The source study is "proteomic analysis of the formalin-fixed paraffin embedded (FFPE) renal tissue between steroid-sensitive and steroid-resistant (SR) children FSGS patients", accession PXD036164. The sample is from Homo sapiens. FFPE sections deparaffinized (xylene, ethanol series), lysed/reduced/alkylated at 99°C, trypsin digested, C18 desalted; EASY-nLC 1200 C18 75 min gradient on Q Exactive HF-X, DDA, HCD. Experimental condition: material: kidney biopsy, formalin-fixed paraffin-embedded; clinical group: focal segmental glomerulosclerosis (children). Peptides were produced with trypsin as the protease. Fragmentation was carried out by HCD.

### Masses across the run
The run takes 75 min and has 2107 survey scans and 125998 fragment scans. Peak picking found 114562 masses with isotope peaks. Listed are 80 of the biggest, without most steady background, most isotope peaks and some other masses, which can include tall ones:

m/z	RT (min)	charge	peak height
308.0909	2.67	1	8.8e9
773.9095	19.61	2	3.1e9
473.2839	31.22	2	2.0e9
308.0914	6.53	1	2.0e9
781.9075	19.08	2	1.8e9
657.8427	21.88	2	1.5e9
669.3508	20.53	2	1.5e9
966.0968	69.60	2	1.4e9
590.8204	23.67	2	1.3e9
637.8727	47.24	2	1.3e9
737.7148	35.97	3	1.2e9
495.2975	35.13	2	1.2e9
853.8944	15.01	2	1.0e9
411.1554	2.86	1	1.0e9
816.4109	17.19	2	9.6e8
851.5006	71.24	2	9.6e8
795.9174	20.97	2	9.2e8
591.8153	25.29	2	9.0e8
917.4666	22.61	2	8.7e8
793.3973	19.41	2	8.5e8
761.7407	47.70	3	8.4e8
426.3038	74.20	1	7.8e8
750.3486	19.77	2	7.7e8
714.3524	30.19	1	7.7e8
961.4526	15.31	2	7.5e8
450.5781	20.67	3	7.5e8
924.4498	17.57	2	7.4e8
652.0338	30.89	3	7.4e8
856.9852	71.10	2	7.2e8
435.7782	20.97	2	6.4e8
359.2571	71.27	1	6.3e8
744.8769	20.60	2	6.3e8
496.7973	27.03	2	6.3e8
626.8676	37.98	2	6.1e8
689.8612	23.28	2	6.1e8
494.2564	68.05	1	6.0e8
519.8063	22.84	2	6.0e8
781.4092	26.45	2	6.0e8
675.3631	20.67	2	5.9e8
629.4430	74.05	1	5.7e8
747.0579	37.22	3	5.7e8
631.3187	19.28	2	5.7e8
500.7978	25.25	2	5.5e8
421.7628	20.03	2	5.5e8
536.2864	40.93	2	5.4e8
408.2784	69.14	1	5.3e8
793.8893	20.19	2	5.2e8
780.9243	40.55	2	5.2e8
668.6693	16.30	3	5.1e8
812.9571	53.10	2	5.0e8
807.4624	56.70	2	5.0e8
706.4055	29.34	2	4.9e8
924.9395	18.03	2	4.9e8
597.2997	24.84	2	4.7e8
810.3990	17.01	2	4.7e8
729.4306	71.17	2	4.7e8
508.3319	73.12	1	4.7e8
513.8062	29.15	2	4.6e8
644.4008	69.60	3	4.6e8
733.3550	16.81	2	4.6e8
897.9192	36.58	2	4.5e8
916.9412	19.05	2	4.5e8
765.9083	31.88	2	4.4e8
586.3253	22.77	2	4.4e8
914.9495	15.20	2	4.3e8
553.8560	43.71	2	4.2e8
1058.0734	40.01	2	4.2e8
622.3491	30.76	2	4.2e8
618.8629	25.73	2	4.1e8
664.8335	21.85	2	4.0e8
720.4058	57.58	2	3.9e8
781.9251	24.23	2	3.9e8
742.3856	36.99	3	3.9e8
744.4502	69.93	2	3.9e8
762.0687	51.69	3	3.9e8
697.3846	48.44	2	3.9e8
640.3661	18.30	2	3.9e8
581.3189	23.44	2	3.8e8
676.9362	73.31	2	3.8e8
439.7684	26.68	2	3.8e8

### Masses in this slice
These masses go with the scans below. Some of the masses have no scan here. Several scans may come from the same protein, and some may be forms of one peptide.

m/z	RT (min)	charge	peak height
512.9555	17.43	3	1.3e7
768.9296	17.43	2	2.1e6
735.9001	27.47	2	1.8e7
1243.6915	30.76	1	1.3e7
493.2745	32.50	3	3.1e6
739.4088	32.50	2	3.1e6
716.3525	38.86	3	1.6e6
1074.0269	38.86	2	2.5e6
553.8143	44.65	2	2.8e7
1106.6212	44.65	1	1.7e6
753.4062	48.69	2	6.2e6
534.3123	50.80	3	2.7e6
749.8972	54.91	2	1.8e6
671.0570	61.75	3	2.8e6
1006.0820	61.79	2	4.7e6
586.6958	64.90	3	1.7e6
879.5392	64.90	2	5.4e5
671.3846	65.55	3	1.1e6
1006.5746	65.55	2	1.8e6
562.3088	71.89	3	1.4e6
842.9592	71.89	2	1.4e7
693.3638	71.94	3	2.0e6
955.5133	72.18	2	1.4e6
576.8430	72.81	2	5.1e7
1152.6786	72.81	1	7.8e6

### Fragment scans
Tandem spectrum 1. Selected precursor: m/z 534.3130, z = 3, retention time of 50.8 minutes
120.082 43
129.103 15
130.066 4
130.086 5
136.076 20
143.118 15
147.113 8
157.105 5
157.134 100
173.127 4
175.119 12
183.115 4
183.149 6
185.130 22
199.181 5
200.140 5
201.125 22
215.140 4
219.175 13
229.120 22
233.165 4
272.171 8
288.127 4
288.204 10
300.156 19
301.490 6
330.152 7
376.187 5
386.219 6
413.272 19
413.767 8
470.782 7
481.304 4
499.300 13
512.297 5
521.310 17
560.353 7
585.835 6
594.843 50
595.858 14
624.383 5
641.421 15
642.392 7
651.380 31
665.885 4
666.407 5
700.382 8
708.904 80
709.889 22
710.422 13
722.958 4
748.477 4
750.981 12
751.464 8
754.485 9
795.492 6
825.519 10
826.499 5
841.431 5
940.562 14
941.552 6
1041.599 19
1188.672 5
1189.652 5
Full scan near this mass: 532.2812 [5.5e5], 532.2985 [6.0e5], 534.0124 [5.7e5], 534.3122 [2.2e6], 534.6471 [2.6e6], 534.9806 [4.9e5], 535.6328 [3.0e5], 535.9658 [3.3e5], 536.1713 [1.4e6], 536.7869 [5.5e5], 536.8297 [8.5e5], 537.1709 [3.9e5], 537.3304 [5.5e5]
Assigned peaks: y1 +R = 175.119, y2 +P = 272.171, y3 +N = 386.219, y4 +L = 499.300, y5 +K(me) = 641.421, y6 +I = 754.485, y7 +A = 825.519, y7^2+ = 413.272, y8 +D = 940.562, y8^2+ = 470.782, y9 +T = 1041.599, y9^2+ = 521.310, y10 +F = 1188.672, y10^2+ = 594.843, y11^2+ +L = 651.380, y12^2+ +D = 708.904, b2 +AI = 185.130, b3 +D = 300.156, y5-NH3 = 624.383, y9-H2O^2+ = 512.297, y10-H2O^2+ = 585.835, y12-NH3^2+ = 700.382, a2 = 157.134, internal ID-CO = 201.125, internal ID = 229.120, internal DLF = 376.187, Imm-F = 120.082
Proposed peptide: AIDLFTDAIK(me)LNPR
P(correct): 90%
Protein: Hsc70-interacting protein (ST13, P50502) (or a close relative)

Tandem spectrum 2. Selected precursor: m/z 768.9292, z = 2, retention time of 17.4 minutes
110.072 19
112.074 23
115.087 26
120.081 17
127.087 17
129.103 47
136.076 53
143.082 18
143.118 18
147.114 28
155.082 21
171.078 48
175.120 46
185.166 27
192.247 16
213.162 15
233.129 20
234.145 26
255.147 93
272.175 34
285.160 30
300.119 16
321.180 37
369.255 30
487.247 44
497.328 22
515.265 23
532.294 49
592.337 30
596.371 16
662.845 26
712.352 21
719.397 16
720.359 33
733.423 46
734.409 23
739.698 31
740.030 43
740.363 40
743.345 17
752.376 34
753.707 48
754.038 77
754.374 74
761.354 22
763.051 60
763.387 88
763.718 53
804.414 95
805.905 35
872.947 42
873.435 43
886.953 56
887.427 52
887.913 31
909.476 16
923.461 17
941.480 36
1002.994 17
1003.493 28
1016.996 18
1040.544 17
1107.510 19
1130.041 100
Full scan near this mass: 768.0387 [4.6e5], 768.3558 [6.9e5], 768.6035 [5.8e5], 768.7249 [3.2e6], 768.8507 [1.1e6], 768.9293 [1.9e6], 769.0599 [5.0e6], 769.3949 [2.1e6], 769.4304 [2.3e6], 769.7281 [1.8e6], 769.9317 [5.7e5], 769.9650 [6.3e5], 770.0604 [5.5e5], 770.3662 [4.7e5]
Assigned peaks: y1 +K = 147.114, y2 +S = 234.145, y3 +S = 321.180, y6 +TGI = 592.337, y8 +PD = 804.414, y9 +H = 941.480, y10 +V = 1040.544, y12^2+ +K(fo)Q = 662.845, y13^2+ +L = 719.397, b2 +VL = 213.162, b3 +K(fo) = 369.255, b5 +QV = 596.371, b6 +H = 733.423, y1-H2O = 129.103, y9-H2O = 923.461, b9-NH3^2+ = 515.265, a2 = 185.166, Imm-H = 110.072
Proposed peptide: VLK(fo)QVHPDTGISSK
P(correct): 90%
Protein: Histone H2B type 1-D (H2BC5, P58876) (or a close relative)

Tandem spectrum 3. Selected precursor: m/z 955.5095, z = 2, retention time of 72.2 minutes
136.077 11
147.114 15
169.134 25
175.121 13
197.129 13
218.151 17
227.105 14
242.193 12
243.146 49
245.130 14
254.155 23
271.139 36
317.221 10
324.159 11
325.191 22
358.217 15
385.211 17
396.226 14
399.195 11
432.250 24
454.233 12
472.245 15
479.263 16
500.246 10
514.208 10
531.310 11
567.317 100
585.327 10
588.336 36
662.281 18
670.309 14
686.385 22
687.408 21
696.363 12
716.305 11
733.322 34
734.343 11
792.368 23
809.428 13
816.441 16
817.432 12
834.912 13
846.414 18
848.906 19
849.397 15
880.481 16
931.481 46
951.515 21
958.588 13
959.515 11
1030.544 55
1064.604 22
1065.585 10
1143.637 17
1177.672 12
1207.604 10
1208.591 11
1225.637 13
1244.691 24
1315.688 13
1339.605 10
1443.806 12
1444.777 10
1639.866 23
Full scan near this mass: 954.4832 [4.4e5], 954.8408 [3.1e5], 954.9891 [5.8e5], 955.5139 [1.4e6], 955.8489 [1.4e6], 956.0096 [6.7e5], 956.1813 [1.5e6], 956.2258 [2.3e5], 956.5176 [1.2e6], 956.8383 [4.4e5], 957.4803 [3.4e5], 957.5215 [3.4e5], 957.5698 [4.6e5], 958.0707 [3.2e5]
Assigned peaks: y1 +K = 147.114, y5 = 567.317, y6 +E = 696.363, y7 +L = 809.428, y8 +A = 880.481, y9 +A = 951.515, y10 +L = 1064.604, y11 +I = 1177.672, y15 = 1639.866, b2 +(cam)-NV = 271.139, b5 +FDE = 662.281, b6 +A = 733.322, b7 +I = 846.414, a2 = 243.146, internal EPP = 324.159, internal AALE = 385.211
Proposed peptide: (cam)-NVFDEAILAALEPPEPK
P(correct): 70%
Protein: Cell division control protein 42 homolog (CDC42, P60953), if the peptide is right

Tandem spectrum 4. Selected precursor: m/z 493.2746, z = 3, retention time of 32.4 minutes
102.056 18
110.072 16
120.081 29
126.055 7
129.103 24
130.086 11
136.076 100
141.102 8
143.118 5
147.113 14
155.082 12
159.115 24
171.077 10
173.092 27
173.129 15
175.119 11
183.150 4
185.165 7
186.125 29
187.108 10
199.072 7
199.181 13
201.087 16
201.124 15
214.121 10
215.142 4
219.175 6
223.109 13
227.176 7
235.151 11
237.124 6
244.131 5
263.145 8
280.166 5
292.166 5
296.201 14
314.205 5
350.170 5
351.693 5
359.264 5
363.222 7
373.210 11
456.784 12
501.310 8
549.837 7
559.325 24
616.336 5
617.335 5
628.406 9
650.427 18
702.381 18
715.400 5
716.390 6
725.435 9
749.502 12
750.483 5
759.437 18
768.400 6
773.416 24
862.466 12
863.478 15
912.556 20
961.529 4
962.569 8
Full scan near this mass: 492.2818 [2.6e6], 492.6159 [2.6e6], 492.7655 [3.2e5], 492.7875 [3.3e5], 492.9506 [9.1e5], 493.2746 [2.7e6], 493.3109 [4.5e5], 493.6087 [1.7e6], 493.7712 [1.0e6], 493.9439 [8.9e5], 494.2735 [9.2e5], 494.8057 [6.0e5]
Assigned peaks: y1 +K = 147.113, y3 +VL = 359.264, y5 +YK = 650.427, y6 +V = 749.502, y7 +Y = 912.556, y7^2+ = 456.784, y9^2+ +SV = 549.837, y1-H2O = 129.103, y1-NH3 = 130.086, b2-H2O = 199.072, a1 = 102.056, Imm-Y = 136.076
Proposed peptide: ESYSVYVYKVLK
P(correct): 99%
Protein: Histone H2B type 1-D (H2BC5, P58876) (or a close relative)
Probably mixed in: AELSLVFVDKPEK, 3+, precursor 492.28. Ions: b2 = 201.087, y3 = 373.210, y5 = 616.336, y6 = 715.400, y7 = 862.466

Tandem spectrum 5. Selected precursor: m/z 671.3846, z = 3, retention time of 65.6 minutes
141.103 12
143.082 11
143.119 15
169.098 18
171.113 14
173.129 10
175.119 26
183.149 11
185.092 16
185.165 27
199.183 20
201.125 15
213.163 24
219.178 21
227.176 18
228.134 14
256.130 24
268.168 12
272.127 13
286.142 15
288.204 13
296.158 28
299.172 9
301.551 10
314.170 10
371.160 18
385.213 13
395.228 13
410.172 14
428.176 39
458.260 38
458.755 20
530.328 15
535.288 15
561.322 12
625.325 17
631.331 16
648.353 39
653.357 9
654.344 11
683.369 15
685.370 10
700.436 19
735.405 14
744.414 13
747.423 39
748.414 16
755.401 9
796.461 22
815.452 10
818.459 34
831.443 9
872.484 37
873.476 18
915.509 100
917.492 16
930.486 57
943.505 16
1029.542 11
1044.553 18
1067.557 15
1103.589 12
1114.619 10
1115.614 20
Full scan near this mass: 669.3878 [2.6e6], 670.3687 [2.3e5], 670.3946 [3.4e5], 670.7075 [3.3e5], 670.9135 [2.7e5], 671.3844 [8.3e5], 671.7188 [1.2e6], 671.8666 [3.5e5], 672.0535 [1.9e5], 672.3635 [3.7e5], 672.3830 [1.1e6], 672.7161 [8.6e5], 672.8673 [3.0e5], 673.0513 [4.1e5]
Assigned peaks: y1 +R = 175.119, y2 +I = 288.204, y4 +C(cam)I = 561.322, y5 +S = 648.353, y6 +V = 747.423, y7 +A = 818.459, y8 +P = 915.509, y8^2+ = 458.260, y10 +ST = 1103.589, b2 +LV = 213.163, b7 = 683.369, b8 +I = 796.461, y5-NH3 = 631.331, a2 = 185.165, internal PAV = 268.168, internal N(deam)GI = 286.142, internal IGQ = 299.172
Proposed peptide: LVIGQN(deam)GILSTPAVSC(cam)IIR
P(correct): 95%
Protein: Phosphoglucomutase-1 (PGM1, P36871)

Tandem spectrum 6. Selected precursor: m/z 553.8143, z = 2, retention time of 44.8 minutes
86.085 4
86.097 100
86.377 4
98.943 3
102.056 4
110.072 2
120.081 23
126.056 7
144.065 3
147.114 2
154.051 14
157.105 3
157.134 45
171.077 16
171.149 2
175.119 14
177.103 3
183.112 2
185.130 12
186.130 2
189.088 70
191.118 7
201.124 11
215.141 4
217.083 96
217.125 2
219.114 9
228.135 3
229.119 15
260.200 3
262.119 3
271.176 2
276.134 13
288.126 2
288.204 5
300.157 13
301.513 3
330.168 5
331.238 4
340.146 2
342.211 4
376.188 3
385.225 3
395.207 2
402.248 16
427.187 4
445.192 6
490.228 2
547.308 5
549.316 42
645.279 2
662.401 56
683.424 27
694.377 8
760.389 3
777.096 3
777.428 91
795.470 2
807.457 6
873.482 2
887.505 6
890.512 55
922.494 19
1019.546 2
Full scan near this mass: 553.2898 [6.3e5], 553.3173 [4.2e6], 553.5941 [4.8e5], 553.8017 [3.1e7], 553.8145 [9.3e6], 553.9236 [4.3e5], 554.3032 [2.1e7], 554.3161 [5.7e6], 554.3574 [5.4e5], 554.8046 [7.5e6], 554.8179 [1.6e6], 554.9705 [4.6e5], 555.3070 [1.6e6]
Against scan 1, this peptide measures about 494.30 Da lighter. Shared peaks include that scan's b2 and b3. Shifted by that mass: scan 1's y5 to 147.114 (y1 here), y9 to 547.308 (y5 here), y10 to 694.377 (y6 here).
Assigned peaks: y1 +K = 147.114, y2 +I = 260.200, y3 +A = 331.238, y5 +TD = 547.308, y6 +F = 694.377, y7 +L = 807.457, y8 +D = 922.494, b2 +AI = 185.130, b3 +D = 300.157, a2 = 157.134, internal DLF = 376.188, Imm-L/I = 86.097, Imm-F = 120.081
Proposed peptide: AIDLFTDAIK
P(correct): 99%
Protein: Hsc70-interacting protein (ST13, P50502) (or a close relative)

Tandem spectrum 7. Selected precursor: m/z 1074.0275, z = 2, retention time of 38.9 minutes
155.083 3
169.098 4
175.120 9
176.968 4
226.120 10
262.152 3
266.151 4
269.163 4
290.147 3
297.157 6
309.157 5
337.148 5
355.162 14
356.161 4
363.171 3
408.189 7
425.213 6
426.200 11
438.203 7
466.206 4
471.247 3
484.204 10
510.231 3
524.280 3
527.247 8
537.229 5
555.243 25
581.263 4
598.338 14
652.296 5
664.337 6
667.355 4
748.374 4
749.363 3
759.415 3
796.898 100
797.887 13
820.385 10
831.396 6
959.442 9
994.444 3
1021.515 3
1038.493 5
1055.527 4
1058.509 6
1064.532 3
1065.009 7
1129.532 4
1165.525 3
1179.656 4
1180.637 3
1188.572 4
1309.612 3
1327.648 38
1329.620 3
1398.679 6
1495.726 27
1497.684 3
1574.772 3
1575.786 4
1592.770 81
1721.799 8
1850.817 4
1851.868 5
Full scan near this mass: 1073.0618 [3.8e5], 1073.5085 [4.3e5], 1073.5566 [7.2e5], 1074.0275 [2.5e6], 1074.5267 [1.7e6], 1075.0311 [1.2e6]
Assigned peaks: y1 +R = 175.120, y2 +S = 262.152, y3 +Y = 425.213, y4 +V = 524.280, y6 +C(cam)F = 831.396, y7 +Q = 959.442, y8 +V = 1058.509, y9 +A = 1129.532, y11 +PT = 1327.648, y11^2+ = 664.337, y12 +A = 1398.679, y13 +P = 1495.726, y13^2+ = 748.374, y14 +P = 1592.770, y14^2+ = 796.898, y15 +E = 1721.799, y19^2+ = 1038.493, b2 +AP = 169.098, b3 +G = 226.120, b4 +A = 297.157, b5 +E = 426.200, b6 +E = 555.243, b7 +P = 652.296, b9 +PA = 820.385, b13 = 1188.572, y11-H2O = 1309.612, y14-H2O = 1574.772, y14-NH3 = 1575.786, b5-H2O = 408.189, b6-H2O = 537.229, a4 = 269.163, a6 = 527.247, p-H2O^2+ = 1065.009, internal PG = 155.083, internal PPA = 266.151, internal PGAE = 355.162, internal PGAEE = 484.204
Proposed peptide: APGAEEPPAPTAVQC(cam)FVYSR
P(correct): 99%
Protein: Gamma-glutamylaminecyclotransferase (GGACT, Q9BVM4)

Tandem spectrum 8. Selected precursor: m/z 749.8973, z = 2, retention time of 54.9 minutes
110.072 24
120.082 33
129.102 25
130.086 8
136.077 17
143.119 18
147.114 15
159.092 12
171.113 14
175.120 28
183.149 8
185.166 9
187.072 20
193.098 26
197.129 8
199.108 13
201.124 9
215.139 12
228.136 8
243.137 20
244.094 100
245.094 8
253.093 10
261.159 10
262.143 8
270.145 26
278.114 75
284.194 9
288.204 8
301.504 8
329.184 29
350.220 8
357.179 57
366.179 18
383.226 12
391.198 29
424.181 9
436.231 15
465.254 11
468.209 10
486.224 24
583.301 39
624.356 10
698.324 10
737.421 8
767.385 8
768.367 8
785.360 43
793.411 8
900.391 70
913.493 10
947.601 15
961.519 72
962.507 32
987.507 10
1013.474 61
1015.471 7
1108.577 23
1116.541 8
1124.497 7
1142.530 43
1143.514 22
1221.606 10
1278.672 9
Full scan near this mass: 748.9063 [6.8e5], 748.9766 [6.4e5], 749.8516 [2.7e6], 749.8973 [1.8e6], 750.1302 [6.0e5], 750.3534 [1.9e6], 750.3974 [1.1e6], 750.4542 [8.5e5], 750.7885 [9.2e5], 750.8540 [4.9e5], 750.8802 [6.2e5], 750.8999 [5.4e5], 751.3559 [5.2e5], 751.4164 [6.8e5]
Assigned peaks: y1 +K = 147.114, y9 = 987.507, y10 +E = 1116.541, b2 +(fo)-VA = 199.108, b3 +A = 270.145, b4 +I = 383.226, b6 +EA = 583.301, y1-H2O = 129.102, y1-NH3 = 130.086, b8-NH3 = 793.411, a2 = 171.113
Proposed peptide: (fo)-VAAIEALNDGELQK
P(correct): 40%
Protein: Hsc70-interacting protein (ST13, P50502) (or a close relative), if the peptide is right

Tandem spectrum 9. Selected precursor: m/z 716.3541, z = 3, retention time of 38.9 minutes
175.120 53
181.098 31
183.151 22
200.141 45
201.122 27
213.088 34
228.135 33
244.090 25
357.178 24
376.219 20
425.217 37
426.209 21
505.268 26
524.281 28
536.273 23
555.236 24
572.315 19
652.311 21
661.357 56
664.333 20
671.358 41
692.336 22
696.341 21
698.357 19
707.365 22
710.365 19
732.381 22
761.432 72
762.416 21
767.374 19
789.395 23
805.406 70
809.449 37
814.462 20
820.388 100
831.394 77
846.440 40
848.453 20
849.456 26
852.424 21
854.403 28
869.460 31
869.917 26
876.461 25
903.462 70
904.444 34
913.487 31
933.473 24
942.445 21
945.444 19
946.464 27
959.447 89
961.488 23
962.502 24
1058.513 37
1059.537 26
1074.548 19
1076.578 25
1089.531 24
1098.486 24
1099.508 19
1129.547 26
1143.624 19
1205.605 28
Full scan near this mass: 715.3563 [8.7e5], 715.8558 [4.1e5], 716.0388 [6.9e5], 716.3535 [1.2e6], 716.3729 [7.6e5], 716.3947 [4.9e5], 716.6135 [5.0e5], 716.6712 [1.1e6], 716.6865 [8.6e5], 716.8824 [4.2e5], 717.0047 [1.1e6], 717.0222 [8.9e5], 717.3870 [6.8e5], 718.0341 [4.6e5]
The same neutral mass as scan 7, in a different charge state and at about the same time. The peaks in common include that scan's y1, y3, y4, y6, y7, y8, y9 and y11^2+.
Assigned peaks: y1 +R = 175.120, y3 +YS = 425.217, y4 +V = 524.281, y5 +F = 671.358, y6 +C(cam) = 831.394, y7 +Q = 959.447, y8 +V = 1058.513, y9 +A = 1129.547, y11^2+ +PT = 664.333, b5 = 426.209, b6 +E = 555.236, b9 +PPA = 820.388, b12 +PTA = 1089.531, y15-H2O^2+ = 852.424
Proposed peptide: APGAEEPPAPTAVQC(cam)FVYSR
P(correct): 99%
Protein: Gamma-glutamylaminecyclotransferase (GGACT, Q9BVM4)

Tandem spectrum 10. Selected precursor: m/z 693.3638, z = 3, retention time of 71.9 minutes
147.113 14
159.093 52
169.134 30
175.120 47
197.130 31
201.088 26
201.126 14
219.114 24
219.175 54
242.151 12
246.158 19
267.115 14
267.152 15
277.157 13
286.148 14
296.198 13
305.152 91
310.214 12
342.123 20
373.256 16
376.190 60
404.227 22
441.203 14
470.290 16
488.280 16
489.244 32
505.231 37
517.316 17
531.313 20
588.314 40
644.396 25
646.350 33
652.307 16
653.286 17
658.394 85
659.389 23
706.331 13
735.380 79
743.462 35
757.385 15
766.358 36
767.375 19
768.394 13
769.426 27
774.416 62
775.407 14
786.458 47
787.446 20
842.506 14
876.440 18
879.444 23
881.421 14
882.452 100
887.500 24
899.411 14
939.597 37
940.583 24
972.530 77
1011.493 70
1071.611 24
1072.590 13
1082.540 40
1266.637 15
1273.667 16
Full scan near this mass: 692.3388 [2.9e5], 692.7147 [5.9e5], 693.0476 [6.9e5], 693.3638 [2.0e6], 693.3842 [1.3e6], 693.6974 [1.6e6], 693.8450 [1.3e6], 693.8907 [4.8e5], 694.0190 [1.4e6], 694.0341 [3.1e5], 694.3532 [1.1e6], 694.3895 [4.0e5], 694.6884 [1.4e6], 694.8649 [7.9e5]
Assigned peaks: y1 +R = 175.120, y3 +VV = 373.256, y4 +D = 488.280, y6 +GL = 658.394, y7 +Q = 786.458, y8 +W = 972.530, y9 +V = 1071.611, y11 +AM = 1273.667, b7 = 706.331, b9 +VA = 876.440, y7-NH3 = 769.426, a2 = 267.115, internal PVV = 296.198, Imm-W = 159.093
Proposed peptide: YMASGPVVAMVWQGLDVVR
P(correct): 99%
Protein: Nucleoside diphosphate kinase 3 (NME3, Q13232)

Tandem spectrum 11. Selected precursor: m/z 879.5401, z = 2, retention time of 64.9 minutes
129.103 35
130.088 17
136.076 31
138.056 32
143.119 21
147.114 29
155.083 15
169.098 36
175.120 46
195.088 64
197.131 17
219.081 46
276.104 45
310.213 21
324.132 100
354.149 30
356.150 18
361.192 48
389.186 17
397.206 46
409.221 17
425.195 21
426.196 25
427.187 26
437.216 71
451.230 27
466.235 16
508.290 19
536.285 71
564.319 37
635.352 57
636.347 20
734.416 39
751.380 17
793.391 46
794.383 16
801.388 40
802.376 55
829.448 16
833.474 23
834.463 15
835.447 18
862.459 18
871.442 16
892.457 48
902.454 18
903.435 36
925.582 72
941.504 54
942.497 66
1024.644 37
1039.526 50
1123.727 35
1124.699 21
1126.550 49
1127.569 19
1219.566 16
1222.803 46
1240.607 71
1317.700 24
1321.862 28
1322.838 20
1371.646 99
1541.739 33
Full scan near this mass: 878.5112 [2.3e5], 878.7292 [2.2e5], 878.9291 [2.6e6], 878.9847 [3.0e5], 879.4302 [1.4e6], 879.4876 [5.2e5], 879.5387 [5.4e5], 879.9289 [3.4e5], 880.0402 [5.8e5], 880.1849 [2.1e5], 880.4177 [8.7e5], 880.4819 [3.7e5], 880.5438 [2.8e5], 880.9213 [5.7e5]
Assigned peaks: y1 +K = 147.114, y8 = 925.582, y9 +V = 1024.644, y10 +V = 1123.727, y12 +VV = 1321.862, b2 +GH = 195.088, b3 +E = 324.132, b4 +I = 437.216, b5 +V = 536.285, b6 +V = 635.352, b7 +V = 734.416, y1-H2O = 129.103, y1-NH3 = 130.088, a4 = 409.221, a5 = 508.290
Proposed peptide: GHEIVVVVPEVNLLLK
P(correct): 99%
Protein: UDP-glucuronosyltransferase 1A6 (UGT1A6, P19224)

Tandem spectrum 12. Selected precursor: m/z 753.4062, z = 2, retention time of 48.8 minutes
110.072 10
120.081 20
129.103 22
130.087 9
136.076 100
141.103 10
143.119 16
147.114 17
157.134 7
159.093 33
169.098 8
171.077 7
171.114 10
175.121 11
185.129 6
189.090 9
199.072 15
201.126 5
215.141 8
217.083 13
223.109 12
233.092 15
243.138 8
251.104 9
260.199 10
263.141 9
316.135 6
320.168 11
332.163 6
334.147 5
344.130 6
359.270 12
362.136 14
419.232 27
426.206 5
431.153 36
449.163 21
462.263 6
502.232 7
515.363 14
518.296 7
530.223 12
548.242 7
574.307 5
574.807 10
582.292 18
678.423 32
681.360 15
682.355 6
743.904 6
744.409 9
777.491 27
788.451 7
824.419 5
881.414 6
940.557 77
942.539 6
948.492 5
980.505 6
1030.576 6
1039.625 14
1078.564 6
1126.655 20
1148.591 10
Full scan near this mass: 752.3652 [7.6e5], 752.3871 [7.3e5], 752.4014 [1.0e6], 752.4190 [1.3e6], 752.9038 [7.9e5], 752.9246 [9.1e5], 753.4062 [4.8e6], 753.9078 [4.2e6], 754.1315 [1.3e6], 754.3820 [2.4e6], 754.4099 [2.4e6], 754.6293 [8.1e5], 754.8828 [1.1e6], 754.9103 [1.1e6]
Relative to scan 4, this peptide measures about 28.00 Da heavier. The peaks in common include scan 4's y1 and y3. Moved by the same mass: that scan's y5 to 678.423, y6 to 777.491, y7 to 940.557.
Assigned peaks: y1 +K = 147.114, y2 +L = 260.199, y3 +V = 359.270, y4 +K(fo) = 515.363, y5 +Y = 678.423, y6 +V = 777.491, y7 +Y = 940.557, y8 +V = 1039.625, y9 +S = 1126.655, b2 +ES = 217.083, y1-H2O = 129.103, y1-NH3 = 130.087, y7-NH3^2+ = 462.263, b2-H2O = 199.072, b3-H2O = 362.136, b5-H2O = 548.242, a2 = 189.090, internal SY-CO = 223.109, internal SY-H2O = 233.092, internal SY = 251.104, internal VY = 263.141, internal VYK(fo) = 419.232, internal YVY = 426.206, internal YVYK(fo) = 582.292, Imm-Y = 136.076
Proposed peptide: ESYSVYVYK(fo)VLK
P(correct): 90%
Protein: Histone H2B type 1-D (H2BC5, P58876) (or a close relative)

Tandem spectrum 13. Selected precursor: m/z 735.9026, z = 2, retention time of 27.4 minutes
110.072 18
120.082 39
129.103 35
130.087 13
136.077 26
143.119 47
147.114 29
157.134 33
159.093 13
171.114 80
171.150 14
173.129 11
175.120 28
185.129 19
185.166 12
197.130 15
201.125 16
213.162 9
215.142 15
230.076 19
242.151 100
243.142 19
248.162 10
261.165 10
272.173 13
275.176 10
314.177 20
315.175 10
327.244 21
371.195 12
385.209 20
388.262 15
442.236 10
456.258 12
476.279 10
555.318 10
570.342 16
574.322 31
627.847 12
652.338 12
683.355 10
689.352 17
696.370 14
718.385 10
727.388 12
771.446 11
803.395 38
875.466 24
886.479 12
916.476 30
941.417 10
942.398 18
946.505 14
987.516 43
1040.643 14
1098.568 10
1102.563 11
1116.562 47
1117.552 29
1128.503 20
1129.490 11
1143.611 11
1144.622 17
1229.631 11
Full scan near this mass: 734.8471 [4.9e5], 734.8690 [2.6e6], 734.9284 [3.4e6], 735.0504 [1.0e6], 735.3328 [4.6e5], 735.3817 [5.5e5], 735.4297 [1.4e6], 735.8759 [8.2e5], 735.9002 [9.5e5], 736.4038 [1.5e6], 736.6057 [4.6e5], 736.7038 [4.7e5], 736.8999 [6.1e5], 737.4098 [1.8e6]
Assigned peaks: y1 +K = 147.114, y2 +Q = 275.176, y3 +L = 388.262, y5 +GE = 574.322, y6 +D = 689.352, y7 +N = 803.395, y8 +L = 916.476, y9 +A = 987.516, y10 +E = 1116.562, y11 +I = 1229.631, b2 +VA = 171.114, b3 +A = 242.151, b6 +IEA = 555.318, y1-H2O = 129.103, y1-NH3 = 130.087, a2 = 143.119, p-NH3^2+ = 727.388, internal AI-CO = 157.134, internal AI = 185.129, internal ELQ = 371.195, internal AAIE = 385.209
Proposed peptide: VAAIEALNDGELQK
P(correct): 99%
Protein: Hsc70-interacting protein (ST13, P50502) (or a close relative)

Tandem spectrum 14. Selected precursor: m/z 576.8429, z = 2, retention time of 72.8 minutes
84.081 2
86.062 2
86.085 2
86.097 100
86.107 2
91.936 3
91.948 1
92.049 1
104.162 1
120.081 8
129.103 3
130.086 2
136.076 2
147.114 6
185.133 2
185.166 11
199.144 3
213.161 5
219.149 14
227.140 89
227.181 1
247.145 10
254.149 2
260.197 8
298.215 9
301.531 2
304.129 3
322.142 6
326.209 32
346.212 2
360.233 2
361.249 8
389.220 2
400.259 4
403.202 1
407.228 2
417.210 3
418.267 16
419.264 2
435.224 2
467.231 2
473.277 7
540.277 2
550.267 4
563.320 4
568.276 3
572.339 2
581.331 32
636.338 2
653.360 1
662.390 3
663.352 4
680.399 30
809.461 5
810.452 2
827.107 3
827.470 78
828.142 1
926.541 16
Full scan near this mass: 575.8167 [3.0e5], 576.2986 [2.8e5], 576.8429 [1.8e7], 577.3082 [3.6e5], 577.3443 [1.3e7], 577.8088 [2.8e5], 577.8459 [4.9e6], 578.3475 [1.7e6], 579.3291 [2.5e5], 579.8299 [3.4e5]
Assigned peaks: y1 +K = 147.114, y2 +L = 260.197, y3 +T = 361.249, y4 +G = 418.267, y5 +Y = 581.331, y6 +V = 680.399, y7 +F = 827.470, y8 +V = 926.541, b2 +(ac)-AL = 227.140, b3 +V = 326.209, b4 +F = 473.277, b5 +V = 572.339, y1-H2O = 129.103, y1-NH3 = 130.086, y4-H2O = 400.259, y5-H2O = 563.320, y6-H2O = 662.390, y7-H2O = 809.461, y7-NH3 = 810.452, a1 = 86.062, a2 = 199.144, a3 = 298.215, internal LV-CO = 185.166, internal LV = 213.161, internal VF-CO = 219.149, internal VF = 247.145, internal YGT-H2O = 304.129, internal YGT = 322.142, internal VFV = 346.212, internal YGTL = 435.224, internal FVYG = 467.231, Imm-K-NH3 = 84.081, Imm-L/I = 86.097, Imm-F = 120.081, Imm-Y = 136.076
Proposed peptide: (ac)-ALVFVYGTLK
P(correct): 99%
Protein: Gamma-glutamylaminecyclotransferase (GGACT, Q9BVM4)

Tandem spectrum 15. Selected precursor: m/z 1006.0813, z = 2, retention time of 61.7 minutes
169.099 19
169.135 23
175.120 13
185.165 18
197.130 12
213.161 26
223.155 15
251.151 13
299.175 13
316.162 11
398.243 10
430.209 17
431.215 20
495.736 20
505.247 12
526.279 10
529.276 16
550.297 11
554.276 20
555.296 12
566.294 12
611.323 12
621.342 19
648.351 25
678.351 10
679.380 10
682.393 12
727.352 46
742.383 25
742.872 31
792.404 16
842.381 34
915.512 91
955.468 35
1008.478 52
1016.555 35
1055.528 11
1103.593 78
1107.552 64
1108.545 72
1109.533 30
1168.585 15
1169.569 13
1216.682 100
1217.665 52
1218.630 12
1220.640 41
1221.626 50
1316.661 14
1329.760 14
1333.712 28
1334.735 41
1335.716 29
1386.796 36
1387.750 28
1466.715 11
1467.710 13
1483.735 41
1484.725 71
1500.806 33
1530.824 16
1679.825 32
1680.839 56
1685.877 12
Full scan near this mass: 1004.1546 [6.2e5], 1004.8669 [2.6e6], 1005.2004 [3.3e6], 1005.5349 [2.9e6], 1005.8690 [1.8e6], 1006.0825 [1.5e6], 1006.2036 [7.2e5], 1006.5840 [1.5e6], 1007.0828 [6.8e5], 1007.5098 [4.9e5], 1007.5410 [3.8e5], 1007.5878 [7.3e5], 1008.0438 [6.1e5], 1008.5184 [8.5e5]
Relative to scan 5, the neutral mass is about 0.98 Da lighter. The peaks in common include that scan's b2, y1, y5, y8 and y10. Shifted by that mass: scan 5's b7 to 682.393.
Assigned peaks: y1 +R = 175.120, y5 = 648.351, y8 +PAV = 915.512, y9 +T = 1016.555, y10 +S = 1103.593, y11 +L = 1216.682, y12 +I = 1329.760, y13 +G = 1386.796, y14 +N = 1500.806, b2 +LV = 213.161, b7 = 682.393, a2 = 185.165, internal IGQ = 299.175, internal VIGQ = 398.243
Proposed peptide: LVIGQNGILSTPAVSC(cam)IIR
P(correct): 99%
Protein: Phosphoglucomutase-1 (PGM1, P36871)

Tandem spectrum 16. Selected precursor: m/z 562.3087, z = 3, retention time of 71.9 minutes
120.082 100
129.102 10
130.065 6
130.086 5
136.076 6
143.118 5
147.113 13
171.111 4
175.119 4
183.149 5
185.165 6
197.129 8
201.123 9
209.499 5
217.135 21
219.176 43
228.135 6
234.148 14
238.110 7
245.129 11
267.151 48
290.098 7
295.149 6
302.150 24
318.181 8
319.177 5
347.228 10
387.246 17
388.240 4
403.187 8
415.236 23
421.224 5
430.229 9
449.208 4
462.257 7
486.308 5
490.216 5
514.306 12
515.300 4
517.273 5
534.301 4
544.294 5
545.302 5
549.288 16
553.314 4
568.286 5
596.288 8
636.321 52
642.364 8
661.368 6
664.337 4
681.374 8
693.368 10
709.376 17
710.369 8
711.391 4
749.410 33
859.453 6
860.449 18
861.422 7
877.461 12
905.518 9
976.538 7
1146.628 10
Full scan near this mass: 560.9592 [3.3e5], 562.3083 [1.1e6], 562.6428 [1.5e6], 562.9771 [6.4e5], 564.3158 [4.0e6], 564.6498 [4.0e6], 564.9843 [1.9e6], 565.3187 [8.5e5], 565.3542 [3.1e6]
Assigned peaks: y1 +K = 147.113, y2 +S = 234.148, y3 +L = 347.228, y4 +D = 462.257, y5 +S = 549.288, y6 +S = 636.321, y7 +L = 749.410, y8 +Q = 877.461, y9 +V = 976.538, y10^2+ +L = 545.302, y11 +G = 1146.628, b2 +FF = 295.149, b5 +PFG = 596.288, b6 +L = 709.376, y1-H2O = 129.102, y1-NH3 = 130.086, y8-H2O = 859.453, y8-NH3 = 860.449, y8-H2O^2+ = 430.229, a2 = 267.151, a6 = 681.374, internal LS = 201.123, internal FP-CO = 217.135, internal VQ = 228.135, internal FP = 245.129, internal SSD = 290.098, internal PFG = 302.150, internal FGL = 318.181, internal PFGL = 415.236, internal PFGLV = 514.306, internal PFGLVQ = 642.364, Imm-F = 120.082
Proposed peptide: FFPFGLVQLSSDLSK
P(correct): 99%
Protein: Sialate O-acetylesterase (SIAE, Q9HAT2)

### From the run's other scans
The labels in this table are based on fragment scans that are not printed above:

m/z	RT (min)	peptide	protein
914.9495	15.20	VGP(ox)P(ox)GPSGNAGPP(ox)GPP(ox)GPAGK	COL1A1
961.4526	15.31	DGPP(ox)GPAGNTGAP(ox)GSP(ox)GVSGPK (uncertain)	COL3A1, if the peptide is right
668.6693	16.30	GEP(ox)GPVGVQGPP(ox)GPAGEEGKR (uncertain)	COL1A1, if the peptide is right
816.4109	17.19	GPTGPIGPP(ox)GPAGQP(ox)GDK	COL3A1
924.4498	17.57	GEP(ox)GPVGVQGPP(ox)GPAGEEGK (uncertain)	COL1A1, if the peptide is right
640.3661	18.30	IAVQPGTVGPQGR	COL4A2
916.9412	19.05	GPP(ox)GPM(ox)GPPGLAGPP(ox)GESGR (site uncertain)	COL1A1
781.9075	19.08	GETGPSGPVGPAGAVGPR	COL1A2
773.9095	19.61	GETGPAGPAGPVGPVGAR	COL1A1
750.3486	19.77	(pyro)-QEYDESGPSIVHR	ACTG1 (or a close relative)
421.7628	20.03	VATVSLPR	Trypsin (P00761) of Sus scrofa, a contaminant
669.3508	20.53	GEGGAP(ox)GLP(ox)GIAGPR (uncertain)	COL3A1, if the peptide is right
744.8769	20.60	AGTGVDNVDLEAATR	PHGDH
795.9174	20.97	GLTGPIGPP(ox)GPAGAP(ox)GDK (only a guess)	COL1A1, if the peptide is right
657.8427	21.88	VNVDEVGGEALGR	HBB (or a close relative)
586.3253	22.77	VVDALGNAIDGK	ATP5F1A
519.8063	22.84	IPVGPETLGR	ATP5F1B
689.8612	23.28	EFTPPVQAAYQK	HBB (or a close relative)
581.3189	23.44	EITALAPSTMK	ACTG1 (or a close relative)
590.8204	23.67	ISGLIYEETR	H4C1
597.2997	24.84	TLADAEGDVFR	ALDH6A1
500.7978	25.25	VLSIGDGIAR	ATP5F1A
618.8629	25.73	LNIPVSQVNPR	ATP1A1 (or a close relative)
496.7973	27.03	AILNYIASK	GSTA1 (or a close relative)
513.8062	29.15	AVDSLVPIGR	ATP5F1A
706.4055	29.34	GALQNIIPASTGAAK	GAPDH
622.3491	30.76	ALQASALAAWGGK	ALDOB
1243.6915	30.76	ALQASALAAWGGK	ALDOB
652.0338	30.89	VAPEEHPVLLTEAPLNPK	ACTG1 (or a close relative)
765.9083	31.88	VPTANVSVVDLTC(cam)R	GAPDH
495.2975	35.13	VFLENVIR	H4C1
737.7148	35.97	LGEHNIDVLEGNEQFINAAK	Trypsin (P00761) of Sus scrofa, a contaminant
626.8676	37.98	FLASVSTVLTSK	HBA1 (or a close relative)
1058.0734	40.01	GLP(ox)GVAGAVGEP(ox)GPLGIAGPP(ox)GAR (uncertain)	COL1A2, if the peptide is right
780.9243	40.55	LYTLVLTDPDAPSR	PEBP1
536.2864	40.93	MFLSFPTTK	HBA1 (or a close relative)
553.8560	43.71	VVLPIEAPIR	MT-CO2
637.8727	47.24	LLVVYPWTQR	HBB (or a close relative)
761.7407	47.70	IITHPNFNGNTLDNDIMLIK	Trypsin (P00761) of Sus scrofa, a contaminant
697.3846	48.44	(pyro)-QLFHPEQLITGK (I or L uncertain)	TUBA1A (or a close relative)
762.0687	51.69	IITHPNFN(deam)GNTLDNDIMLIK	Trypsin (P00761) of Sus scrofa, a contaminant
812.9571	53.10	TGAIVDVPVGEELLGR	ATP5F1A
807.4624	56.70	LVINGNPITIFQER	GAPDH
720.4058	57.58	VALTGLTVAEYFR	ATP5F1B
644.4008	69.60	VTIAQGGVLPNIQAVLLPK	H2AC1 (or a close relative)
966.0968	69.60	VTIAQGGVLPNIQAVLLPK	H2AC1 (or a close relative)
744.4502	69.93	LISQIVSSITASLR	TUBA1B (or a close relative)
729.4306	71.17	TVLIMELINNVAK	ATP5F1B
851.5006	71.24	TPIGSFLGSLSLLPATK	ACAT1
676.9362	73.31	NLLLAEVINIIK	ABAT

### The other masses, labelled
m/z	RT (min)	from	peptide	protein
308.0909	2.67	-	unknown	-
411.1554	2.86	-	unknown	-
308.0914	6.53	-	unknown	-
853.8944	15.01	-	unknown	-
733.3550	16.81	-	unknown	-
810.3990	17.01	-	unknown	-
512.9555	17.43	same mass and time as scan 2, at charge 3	VLK(fo)QVHPDTGISSK	H2BC5 (or a close relative)
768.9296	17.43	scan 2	VLK(fo)QVHPDTGISSK	H2BC5 (or a close relative)
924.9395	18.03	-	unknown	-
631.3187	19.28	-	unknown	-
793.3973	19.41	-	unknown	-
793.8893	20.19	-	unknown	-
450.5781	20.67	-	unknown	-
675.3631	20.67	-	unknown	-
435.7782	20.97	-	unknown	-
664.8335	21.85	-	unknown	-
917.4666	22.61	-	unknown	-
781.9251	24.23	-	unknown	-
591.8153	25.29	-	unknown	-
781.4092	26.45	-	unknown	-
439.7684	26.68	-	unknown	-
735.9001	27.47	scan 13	VAAIEALNDGELQK	ST13 (or a close relative)
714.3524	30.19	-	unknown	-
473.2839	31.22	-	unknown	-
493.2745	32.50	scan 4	ESYSVYVYKVLK	H2BC5 (or a close relative)
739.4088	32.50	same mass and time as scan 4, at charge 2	ESYSVYVYKVLK	H2BC5 (or a close relative)
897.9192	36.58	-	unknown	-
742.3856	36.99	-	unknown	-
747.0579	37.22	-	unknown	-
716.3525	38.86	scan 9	APGAEEPPAPTAVQC(cam)FVYSR	GGACT
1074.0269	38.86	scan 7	APGAEEPPAPTAVQC(cam)FVYSR	GGACT
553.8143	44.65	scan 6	AIDLFTDAIK	ST13 (or a close relative)
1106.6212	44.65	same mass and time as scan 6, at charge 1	AIDLFTDAIK	ST13 (or a close relative)
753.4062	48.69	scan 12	ESYSVYVYK(fo)VLK	H2BC5 (or a close relative)
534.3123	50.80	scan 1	AIDLFTDAIK(me)LNPR	ST13 (or a close relative)
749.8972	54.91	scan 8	(fo)-VAAIEALNDGELQK (only a guess)	ST13 (or a close relative), if the peptide is right
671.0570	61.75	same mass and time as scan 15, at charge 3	LVIGQNGILSTPAVSC(cam)IIR	PGM1
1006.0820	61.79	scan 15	LVIGQNGILSTPAVSC(cam)IIR	PGM1
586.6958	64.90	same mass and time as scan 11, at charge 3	GHEIVVVVPEVNLLLK	UGT1A6
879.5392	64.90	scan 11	GHEIVVVVPEVNLLLK	UGT1A6
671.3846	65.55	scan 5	LVIGQN(deam)GILSTPAVSC(cam)IIR	PGM1
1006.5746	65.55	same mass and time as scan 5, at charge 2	LVIGQN(deam)GILSTPAVSC(cam)IIR	PGM1
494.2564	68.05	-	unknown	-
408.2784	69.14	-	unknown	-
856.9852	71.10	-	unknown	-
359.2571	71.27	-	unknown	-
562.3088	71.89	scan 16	FFPFGLVQLSSDLSK	SIAE
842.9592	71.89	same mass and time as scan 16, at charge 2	FFPFGLVQLSSDLSK	SIAE
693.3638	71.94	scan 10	YMASGPVVAMVWQGLDVVR	NME3
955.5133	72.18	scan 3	(cam)-NVFDEAILAALEPPEPK (uncertain)	CDC42, if the peptide is right
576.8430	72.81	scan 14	(ac)-ALVFVYGTLK	GGACT
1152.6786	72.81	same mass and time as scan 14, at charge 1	(ac)-ALVFVYGTLK	GGACT
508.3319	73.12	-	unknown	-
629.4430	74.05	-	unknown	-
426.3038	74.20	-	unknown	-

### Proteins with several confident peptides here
- Scans 1, 6 and 13: 3 peptides of Hsc70-interacting protein (ST13, P50502). These scans cover residues 119-146 of its 369 residues. Each could also come from a close relative. Scan 8 may belong here too.
- Scans 2, 4 and 12: 2 peptides of Histone H2B type 1-D (H2BC5, P58876). These scans cover residues 36-58 of its 126 residues. Each could also come from a close relative.
- Scans 7, 9 and 14: 2 peptides of Gamma-glutamylaminecyclotransferase (GGACT, Q9BVM4). These scans cover residues 2-11 and 102-121 of its 153 residues.